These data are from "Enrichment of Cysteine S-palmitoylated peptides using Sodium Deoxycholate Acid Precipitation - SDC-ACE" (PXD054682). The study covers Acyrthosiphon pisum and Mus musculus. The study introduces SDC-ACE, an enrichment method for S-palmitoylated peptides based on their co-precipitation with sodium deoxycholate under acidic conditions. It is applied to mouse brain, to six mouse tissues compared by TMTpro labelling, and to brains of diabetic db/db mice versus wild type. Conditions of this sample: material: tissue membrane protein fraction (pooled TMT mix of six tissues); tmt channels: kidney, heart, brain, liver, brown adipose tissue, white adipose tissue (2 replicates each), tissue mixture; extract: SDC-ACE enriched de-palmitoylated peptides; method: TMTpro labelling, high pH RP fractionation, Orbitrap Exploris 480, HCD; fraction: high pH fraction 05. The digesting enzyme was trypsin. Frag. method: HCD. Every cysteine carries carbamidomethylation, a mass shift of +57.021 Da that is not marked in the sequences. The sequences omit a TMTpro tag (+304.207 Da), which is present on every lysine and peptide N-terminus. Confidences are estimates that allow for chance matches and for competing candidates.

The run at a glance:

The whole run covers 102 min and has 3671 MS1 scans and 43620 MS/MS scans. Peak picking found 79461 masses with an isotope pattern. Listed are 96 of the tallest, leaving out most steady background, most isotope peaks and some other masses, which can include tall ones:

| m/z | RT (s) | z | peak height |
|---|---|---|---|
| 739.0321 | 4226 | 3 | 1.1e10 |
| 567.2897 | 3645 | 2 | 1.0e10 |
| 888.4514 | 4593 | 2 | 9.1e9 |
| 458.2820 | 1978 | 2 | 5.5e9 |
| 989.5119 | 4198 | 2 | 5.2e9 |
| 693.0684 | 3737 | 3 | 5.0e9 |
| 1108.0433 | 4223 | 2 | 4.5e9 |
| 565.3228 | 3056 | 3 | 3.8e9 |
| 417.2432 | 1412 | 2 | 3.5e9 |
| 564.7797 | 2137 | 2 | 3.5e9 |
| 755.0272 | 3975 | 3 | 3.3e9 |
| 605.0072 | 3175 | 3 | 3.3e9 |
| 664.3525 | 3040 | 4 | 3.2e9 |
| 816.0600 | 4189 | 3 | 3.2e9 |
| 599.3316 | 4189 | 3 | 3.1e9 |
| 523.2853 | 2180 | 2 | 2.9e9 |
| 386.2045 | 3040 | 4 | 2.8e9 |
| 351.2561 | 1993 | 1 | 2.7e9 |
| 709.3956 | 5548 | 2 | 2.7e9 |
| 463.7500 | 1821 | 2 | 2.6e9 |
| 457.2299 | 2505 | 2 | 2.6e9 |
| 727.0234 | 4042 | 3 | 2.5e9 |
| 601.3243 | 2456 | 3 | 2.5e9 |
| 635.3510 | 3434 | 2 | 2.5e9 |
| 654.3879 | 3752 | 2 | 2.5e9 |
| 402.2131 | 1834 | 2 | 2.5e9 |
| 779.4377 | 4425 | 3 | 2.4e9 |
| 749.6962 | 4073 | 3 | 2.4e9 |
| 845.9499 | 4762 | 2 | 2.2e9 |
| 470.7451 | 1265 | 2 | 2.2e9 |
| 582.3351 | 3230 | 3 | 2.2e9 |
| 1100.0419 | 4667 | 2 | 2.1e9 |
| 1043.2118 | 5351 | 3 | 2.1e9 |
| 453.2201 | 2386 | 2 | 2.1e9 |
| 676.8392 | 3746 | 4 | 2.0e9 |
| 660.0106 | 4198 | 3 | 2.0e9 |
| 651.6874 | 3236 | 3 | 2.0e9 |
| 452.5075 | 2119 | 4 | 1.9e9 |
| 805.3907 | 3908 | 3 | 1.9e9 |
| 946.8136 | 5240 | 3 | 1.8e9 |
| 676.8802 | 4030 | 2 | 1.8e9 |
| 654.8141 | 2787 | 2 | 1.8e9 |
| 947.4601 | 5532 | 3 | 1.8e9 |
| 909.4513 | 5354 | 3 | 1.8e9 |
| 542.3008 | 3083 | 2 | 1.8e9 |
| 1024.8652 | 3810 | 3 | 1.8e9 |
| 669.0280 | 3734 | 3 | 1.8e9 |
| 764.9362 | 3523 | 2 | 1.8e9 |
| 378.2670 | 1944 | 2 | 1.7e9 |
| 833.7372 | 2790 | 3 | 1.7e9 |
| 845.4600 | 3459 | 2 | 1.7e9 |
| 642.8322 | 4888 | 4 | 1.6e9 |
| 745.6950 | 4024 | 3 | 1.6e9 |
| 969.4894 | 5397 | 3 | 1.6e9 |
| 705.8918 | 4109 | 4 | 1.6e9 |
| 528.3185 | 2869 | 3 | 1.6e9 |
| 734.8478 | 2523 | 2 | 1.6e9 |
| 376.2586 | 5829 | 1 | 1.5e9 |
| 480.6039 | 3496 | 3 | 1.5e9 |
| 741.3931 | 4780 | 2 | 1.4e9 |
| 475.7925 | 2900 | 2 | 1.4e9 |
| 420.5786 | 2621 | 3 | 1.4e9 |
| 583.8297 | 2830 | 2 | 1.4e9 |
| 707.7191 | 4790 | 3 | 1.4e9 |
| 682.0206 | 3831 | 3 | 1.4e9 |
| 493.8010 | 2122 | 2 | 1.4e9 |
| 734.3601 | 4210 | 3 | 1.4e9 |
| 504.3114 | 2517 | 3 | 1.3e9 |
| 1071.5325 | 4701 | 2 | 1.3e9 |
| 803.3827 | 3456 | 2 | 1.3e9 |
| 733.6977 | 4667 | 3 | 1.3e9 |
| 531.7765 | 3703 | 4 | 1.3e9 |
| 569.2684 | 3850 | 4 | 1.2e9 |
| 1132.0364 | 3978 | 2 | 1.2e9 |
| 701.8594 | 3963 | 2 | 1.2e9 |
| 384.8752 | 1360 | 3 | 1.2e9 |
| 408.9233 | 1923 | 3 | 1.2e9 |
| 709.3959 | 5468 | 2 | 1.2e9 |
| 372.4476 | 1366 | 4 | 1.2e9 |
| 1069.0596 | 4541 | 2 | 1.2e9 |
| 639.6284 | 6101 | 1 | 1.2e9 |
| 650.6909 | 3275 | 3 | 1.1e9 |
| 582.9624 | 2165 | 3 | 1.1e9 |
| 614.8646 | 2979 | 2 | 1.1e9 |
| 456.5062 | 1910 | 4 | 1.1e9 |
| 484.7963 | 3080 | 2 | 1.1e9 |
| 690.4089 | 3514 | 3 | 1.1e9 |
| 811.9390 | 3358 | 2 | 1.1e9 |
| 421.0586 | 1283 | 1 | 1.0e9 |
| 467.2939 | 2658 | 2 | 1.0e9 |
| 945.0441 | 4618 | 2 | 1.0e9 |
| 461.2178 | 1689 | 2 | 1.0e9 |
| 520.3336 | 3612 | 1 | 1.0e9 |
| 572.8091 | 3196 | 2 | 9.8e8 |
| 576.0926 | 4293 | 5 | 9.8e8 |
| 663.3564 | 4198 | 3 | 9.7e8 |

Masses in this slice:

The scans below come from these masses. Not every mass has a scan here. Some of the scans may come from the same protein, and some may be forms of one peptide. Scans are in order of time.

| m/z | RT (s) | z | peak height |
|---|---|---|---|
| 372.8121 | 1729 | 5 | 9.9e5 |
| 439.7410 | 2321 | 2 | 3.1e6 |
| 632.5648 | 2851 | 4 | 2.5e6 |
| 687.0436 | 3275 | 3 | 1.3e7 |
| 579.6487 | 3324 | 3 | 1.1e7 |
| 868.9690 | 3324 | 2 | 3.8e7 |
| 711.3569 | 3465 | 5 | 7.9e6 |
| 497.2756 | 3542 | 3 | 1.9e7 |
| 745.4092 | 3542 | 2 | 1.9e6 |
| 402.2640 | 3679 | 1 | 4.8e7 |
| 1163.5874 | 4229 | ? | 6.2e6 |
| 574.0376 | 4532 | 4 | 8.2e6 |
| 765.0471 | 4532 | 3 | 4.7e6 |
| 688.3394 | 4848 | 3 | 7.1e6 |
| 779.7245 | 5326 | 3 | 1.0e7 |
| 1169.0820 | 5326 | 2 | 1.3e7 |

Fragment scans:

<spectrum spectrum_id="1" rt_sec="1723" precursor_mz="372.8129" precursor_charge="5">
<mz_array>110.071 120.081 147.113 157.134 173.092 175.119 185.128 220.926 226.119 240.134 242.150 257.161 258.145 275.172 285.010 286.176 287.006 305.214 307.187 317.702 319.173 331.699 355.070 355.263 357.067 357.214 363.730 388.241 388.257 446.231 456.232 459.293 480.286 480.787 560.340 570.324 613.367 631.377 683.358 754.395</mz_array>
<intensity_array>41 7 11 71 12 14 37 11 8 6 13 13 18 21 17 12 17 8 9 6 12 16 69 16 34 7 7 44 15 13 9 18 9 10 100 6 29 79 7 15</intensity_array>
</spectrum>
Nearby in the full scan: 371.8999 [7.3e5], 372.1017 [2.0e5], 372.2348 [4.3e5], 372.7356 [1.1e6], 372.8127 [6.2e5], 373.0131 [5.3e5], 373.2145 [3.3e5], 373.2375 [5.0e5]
What it could be:
1. RGGSLPPHAQVHGSR - 99%
Source protein: Basement membrane-specific heparan sulfate proteoglycan core protein (Hspg2, E9PZ16)
Fragment annotation: 110.071 (immonium H), 175.119 (y1), 305.214 (tag ion), 319.173 (y3), 331.699 (b4²⁺), 388.241 (b5²⁺), 446.231 (y8²⁺), 456.232 (y4), 683.358 (y6), 754.395 (y7)

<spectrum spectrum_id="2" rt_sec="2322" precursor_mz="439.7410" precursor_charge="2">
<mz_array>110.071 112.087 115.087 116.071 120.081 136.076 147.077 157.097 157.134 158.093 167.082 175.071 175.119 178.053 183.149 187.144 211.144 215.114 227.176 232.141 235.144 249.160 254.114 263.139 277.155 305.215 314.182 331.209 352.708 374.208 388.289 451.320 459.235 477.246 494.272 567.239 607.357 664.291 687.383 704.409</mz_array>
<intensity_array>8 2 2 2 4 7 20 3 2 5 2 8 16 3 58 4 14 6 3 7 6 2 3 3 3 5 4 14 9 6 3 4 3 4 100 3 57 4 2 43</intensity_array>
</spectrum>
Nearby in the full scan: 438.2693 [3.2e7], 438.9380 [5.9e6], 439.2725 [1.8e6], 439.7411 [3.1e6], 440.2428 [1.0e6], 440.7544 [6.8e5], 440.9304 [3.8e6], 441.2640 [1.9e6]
What it could be: no reliable match

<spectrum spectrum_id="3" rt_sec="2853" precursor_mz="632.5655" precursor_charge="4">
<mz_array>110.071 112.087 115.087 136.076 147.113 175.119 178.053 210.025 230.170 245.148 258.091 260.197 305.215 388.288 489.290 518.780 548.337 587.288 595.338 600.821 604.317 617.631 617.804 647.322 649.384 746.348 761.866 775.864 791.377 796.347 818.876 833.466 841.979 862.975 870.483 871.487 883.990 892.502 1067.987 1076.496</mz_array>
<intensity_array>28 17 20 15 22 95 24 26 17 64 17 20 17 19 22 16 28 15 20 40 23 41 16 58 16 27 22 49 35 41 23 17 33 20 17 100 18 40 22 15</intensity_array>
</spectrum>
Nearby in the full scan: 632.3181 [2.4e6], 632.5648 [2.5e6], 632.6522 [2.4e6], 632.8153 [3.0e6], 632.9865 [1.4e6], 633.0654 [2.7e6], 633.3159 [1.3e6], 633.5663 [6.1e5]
What it could be:
1. ATATACRPCPCPYIDASRR - 99%
Source protein: Basement membrane-specific heparan sulfate proteoglycan core protein (Hspg2, E9PZ16)
Fragment annotation: 112.087 (immonium R-NH3), 136.076 (immonium Y), 175.119 (y1), 245.148 (y4²⁺), 258.091 (PC internal), 305.215 (tag ion), 489.290 (y4), 518.780 (b7²⁺), 548.337 (b3), 587.288 (y5-NH3), 604.317 (y5), 617.804 (y10²⁺), 647.322 (b9²⁺), 649.384 (b4), 746.348 (y12²⁺), 775.864 (b11²⁺), 1067.987 (y18-NH3²⁺), 1076.496 (y18²⁺)

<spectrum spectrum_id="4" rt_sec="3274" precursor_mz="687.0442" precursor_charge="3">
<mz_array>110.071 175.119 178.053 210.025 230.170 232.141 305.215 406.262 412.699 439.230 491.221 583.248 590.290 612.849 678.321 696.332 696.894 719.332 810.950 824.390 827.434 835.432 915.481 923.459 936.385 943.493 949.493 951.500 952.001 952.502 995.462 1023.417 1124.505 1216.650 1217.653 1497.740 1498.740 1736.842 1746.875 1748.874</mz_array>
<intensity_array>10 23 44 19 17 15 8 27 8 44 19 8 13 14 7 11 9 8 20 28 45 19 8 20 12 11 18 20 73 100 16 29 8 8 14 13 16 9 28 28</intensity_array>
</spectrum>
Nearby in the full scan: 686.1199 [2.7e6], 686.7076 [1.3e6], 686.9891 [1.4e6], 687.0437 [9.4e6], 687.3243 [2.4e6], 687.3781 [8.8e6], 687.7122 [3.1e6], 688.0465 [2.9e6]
What it could be:
1. TPKECPAIDYTR - 99%
Source protein: MOB-like protein phocein (Mob4, Q6PEB6)
Fragment annotation: 175.119 (y1), 305.215 (tag ion), 406.262 (b1), 439.230 (y3), 612.849 (b5²⁺), 696.894 (b7²⁺), 810.950 (b9²⁺), 827.434 (y11²⁺), 835.432 (y7), 995.462 (y8), 1124.505 (y9)

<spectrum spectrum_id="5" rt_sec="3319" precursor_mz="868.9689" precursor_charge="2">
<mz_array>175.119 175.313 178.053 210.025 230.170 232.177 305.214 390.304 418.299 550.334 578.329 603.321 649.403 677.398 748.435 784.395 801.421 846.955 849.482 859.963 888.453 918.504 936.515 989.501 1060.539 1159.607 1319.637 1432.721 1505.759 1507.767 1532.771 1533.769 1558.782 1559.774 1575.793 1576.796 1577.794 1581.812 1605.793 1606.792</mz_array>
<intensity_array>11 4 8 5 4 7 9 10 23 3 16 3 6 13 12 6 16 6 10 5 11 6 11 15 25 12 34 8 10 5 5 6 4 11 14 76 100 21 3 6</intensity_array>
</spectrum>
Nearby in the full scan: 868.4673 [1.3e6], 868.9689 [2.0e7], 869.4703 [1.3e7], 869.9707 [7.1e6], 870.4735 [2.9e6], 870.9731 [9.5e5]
What it could be:
1. LCVATSPTGTAQAR - 99%
Source protein: Basement membrane-specific heparan sulfate proteoglycan core protein (Hspg2, E9PZ16)
Fragment annotation: 175.119 (y1), 305.214 (tag ion), 390.304 (a1), 418.299 (b1), 550.334 (a2), 578.329 (b2), 603.321 (y6), 649.403 (a3), 677.398 (b3), 748.435 (b4), 784.395 (y8-NH3), 801.421 (y8), 849.482 (b5), 859.963 (precursor-H2O²⁺), 888.453 (y9), 918.504 (b6-H2O), 936.515 (b6), 989.501 (y10), 1060.539 (y11), 1159.607 (y12), 1319.637 (y13)

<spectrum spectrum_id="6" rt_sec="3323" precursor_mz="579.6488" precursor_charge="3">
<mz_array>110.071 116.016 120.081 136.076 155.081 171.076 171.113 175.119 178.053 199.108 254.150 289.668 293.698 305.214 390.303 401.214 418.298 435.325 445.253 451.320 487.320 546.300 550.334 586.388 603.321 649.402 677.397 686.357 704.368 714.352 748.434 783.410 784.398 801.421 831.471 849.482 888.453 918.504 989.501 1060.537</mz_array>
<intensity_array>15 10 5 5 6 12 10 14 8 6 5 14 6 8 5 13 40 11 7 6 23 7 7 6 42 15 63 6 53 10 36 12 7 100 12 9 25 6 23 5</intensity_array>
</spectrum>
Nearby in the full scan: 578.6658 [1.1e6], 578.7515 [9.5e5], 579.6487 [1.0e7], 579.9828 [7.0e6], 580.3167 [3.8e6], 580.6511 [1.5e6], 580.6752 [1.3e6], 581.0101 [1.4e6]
The same neutral mass as scan 5, in a different charge state and at about the same time. The peaks in common include scan 5's b4, b5, y1, y6, y8, y9, y10 and y11.
What it could be:
1. LCVATSPTGTAQAR - 99%
Source protein: Basement membrane-specific heparan sulfate proteoglycan core protein (Hspg2, E9PZ16)
Fragment annotation: 171.113 (VA internal), 175.119 (y1), 199.108 (PT internal), 305.214 (tag ion), 390.303 (a1), 401.214 (y8²⁺), 418.298 (b1), 445.253 (y4), 546.300 (y5), 550.334 (a2), 603.321 (y6), 649.402 (a3), 677.397 (b3), 686.357 (y7-H2O), 704.368 (y7), 748.434 (b4), 783.410 (y8-H2O), 784.398 (y8-NH3), 801.421 (y8), 831.471 (b5-H2O), 849.482 (b5), 888.453 (y9), 918.504 (b6-H2O), 989.501 (y10), 1060.537 (y11)

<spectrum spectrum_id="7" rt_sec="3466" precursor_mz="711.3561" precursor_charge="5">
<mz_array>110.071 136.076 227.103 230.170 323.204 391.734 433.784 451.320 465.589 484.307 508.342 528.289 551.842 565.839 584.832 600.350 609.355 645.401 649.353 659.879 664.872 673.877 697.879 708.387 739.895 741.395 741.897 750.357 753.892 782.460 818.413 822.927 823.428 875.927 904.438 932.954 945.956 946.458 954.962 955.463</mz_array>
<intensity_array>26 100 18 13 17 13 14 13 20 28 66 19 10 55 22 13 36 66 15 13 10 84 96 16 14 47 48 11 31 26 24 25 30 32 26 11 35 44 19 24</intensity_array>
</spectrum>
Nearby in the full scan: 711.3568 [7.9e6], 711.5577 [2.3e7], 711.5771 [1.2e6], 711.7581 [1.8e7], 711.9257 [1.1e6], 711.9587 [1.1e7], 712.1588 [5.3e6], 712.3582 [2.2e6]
What it could be:
1. EKTYSECEDGTYSPEISWHHGK - 99%
Source protein: Phosphatidylserine synthase 1 (Ptdss1, Q99LH2)
Fragment annotation: 110.071 (immonium H), 136.076 (immonium Y), 227.103 (PE internal), 323.204 (y3²⁺), 391.734 (y4²⁺), 433.784 (b2²⁺), 451.320 (y1), 465.589 (y9³⁺), 484.307 (b3²⁺), 508.342 (y2), 528.289 (y6²⁺), 565.839 (b4²⁺), 584.832 (y7²⁺), 600.350 (b5-H2O²⁺), 609.355 (b5²⁺), 645.401 (y3), 649.353 (y8²⁺), 664.872 (b6-H2O²⁺), 673.877 (b6²⁺), 697.879 (y9²⁺), 741.395 (y10²⁺), 741.897 (y10²⁺ M+1), 750.357 (PEISWH internal), 753.892 (b7²⁺), 782.460 (y4), 818.413 (b8²⁺), 822.927 (y11²⁺), 823.428 (y11²⁺ M+1), 875.927 (b9²⁺), 904.438 (b10²⁺), 945.956 (b11-H2O²⁺), 946.458 (b11-H2O²⁺ M+1), 954.962 (b11²⁺), 955.463 (b11²⁺ M+1)

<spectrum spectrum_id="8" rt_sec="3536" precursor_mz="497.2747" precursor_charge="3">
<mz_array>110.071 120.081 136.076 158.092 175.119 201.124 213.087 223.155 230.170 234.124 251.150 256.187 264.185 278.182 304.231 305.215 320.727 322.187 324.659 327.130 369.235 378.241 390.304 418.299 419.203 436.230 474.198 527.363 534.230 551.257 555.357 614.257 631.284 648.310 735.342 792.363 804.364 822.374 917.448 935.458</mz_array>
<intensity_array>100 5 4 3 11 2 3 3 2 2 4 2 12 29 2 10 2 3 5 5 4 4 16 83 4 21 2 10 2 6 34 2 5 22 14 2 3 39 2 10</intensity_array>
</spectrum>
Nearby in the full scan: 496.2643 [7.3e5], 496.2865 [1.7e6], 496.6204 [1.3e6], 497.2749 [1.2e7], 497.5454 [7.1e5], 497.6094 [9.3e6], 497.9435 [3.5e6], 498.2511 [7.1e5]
What it could be:
1. LHLSSPDNFR - 99%
Source protein: Unconventional myosin-VI (Myo6, Q64331)
Fragment annotation: 110.071 (immonium H), 120.081 (immonium F), 158.092 (y1-NH3), 175.119 (y1), 201.124 (LS internal), 213.087 (PD internal), 223.155 (HL-CO internal), 251.150 (HL internal), 278.182 (b2²⁺), 305.215 (tag ion), 322.187 (y2), 324.659 (y5²⁺), 327.130 (PDN internal), 369.235 (b4-H2O²⁺), 378.241 (b4²⁺), 390.304 (a1), 418.299 (b1), 419.203 (y3-NH3), 436.230 (y3), 474.198 (PDNF internal), 527.363 (a2), 534.230 (y4-NH3), 551.257 (y4), 555.357 (b2), 631.284 (y5-NH3), 648.310 (y5), 735.342 (y6), 804.364 (y7-H2O), 822.374 (y7), 917.448 (y8-H2O), 935.458 (y8)

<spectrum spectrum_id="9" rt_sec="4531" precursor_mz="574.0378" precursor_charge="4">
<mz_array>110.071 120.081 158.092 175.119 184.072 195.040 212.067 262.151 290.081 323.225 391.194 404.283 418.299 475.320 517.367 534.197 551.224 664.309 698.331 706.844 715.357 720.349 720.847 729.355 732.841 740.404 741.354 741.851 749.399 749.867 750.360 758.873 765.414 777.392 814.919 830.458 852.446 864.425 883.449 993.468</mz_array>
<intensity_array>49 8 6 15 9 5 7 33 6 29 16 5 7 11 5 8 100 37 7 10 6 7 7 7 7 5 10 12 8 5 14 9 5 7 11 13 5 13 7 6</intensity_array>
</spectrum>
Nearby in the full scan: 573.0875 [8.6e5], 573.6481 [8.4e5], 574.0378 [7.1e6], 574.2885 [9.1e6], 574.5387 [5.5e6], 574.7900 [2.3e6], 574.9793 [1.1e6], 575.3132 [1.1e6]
What it could be:
1. NNDALHMSLESLICESR - 99%
Source protein: Unconventional myosin-VI (Myo6, Q64331)
Fragment annotation: 110.071 (immonium H), 158.092 (y1-NH3), 175.119 (y1), 262.151 (y2), 290.081 (CE internal), 391.194 (y3), 534.197 (y4-NH3), 551.224 (y4), 664.309 (y5), 706.844 (b10-NH3²⁺), 715.357 (b10²⁺), 749.867 (b11-H2O²⁺), 750.360 (b11-NH3²⁺), 758.873 (b11²⁺), 777.392 (y6), 864.425 (y7), 993.468 (y8)

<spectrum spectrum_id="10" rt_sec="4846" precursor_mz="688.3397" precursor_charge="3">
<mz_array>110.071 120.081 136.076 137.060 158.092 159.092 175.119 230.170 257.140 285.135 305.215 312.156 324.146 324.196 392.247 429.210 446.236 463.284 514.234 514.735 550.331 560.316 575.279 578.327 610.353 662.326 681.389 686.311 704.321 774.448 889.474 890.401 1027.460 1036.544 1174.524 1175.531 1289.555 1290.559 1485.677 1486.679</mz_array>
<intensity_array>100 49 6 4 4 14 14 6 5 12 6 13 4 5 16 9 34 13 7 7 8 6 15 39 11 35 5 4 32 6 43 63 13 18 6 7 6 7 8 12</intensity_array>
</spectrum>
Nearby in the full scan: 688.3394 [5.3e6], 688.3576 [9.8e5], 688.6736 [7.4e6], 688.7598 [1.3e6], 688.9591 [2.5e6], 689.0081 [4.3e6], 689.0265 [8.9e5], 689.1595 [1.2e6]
What it could be:
1. SWPVDFHWEEPSSR - 99%
Source protein: Phosphatidylserine lipase ABHD16A (Abhd16a, Q9Z1Q2)
Fragment annotation: 110.071 (immonium H), 120.081 (immonium F), 158.092 (y1-NH3), 159.092 (immonium W), 175.119 (y1), 257.140 (FH-CO internal), 285.135 (FH internal), 305.215 (tag ion), 312.156 (PVD internal), 324.146 (HW internal), 392.247 (b1), 429.210 (y4-NH3), 446.236 (y4), 514.234 (y8²⁺), 514.735 (y8²⁺ M+1), 550.331 (a2), 560.316 (b2-H2O), 575.279 (y5), 578.327 (b2), 686.311 (y6-H2O), 704.321 (y6), 774.448 (b4), 889.474 (b5), 890.401 (y7), 1027.460 (y8), 1036.544 (b6), 1174.524 (y9), 1175.531 (y9 M+1), 1289.555 (y10), 1290.559 (y10 M+1), 1485.677 (y12), 1486.679 (y12 M+1)

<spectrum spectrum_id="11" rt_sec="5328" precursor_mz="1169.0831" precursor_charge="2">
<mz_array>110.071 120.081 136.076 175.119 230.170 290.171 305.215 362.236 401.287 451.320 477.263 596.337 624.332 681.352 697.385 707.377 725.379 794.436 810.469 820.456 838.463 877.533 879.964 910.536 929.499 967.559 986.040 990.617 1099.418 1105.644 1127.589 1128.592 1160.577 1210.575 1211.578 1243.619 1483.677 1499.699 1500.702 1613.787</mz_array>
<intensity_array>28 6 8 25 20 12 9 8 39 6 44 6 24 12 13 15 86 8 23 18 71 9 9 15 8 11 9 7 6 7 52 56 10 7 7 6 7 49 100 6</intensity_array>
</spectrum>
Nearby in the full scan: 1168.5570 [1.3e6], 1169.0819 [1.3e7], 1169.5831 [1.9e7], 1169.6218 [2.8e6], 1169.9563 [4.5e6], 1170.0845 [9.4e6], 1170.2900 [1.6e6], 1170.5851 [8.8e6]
What it could be:
1. GDFTIPCDCGPPLSDLLR - 99%
Source protein: Serine/threonine-protein kinase STK11 (Stk11, Q9WTK7)
Fragment annotation: 120.081 (immonium F), 175.119 (y1), 305.215 (tag ion), 362.236 (b1), 401.287 (y3), 477.263 (b2), 596.337 (a3), 624.332 (b3), 697.385 (a4), 725.379 (b4), 810.469 (a5), 820.456 (b5-H2O), 838.463 (b5), 910.536 (y8), 967.559 (y9), 1127.589 (y10), 1128.592 (y10 M+1), 1160.577 (precursor-NH3²⁺), 1210.575 (b8), 1211.578 (b8 M+1), 1499.699 (y13)

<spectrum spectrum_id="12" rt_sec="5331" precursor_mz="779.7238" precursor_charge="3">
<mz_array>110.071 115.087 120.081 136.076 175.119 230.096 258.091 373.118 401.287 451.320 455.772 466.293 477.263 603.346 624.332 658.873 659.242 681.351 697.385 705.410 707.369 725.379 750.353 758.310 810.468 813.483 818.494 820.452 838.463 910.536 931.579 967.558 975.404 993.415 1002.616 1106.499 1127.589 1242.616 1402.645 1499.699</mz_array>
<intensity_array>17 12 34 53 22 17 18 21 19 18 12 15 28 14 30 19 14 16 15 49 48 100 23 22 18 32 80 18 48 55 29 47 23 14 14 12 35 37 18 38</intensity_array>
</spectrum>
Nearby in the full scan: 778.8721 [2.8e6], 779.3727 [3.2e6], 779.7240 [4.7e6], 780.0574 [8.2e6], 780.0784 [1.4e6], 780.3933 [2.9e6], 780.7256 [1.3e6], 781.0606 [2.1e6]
The same neutral mass as scan 11, at another charge and at about the same time. Recurring here: that scan's b4, b5, y1, y3, y8, y9, y10 and y13.
What it could be:
1. GDFTIPCDCGPPLSDLLR - 99%
Source protein: Serine/threonine-protein kinase STK11 (Stk11, Q9WTK7)
Fragment annotation: 120.081 (immonium F), 175.119 (y1), 230.096 (PC-CO internal), 258.091 (PC internal), 373.118 (PCD internal), 401.287 (y3), 455.772 (y8²⁺), 477.263 (b2), 603.346 (y5), 624.332 (b3), 697.385 (a4), 707.369 (b4-H2O), 725.379 (b4), 750.353 (y13²⁺), 810.468 (a5), 813.483 (y7), 820.452 (b5-H2O), 838.463 (b5), 910.536 (y8), 967.558 (y9), 1127.589 (y10), 1242.616 (y11), 1402.645 (y12), 1499.699 (y13)

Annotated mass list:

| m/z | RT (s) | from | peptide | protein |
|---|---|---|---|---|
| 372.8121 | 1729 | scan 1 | RGGSLPPHAQVHGSR | Hspg2 |
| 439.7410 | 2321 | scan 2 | not assigned | - |
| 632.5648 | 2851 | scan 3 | ATATACRPCPCPYIDASRR | Hspg2 |
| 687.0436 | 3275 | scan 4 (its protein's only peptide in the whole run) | TPKECPAIDYTR | Mob4 (rests on one peptide) |
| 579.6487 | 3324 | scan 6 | LCVATSPTGTAQAR | Hspg2 |
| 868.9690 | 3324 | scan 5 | LCVATSPTGTAQAR | Hspg2 |
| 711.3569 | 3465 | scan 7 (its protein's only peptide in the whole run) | EKTYSECEDGTYSPEISWHHGK | Ptdss1 (rests on one peptide) |
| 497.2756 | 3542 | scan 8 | LHLSSPDNFR | Myo6 |
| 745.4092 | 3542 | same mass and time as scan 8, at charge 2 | LHLSSPDNFR | Myo6 |
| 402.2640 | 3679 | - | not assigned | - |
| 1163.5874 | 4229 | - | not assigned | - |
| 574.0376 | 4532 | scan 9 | NNDALHMSLESLICESR | Myo6 |
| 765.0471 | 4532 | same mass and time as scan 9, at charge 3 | NNDALHMSLESLICESR | Myo6 |
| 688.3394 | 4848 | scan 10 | SWPVDFHWEEPSSR | Abhd16a |
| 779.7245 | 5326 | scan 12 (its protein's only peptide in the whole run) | GDFTIPCDCGPPLSDLLR | Stk11 (rests on one peptide) |
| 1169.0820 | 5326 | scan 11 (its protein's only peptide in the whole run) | GDFTIPCDCGPPLSDLLR | Stk11 (rests on one peptide) |

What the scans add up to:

- Scans 1, 3, 5 and 6: 3 peptides of Basement membrane-specific heparan sulfate proteoglycan core protein (Hspg2, E9PZ16). These scans cover residues 806-824, 2023-2036 and 2086-2100 of its 4383 residues.
- Scans 8 and 9: 2 peptides of Unconventional myosin-VI (Myo6, Q64331). These scans cover residues 263-272 and 597-613 of its 1262 residues.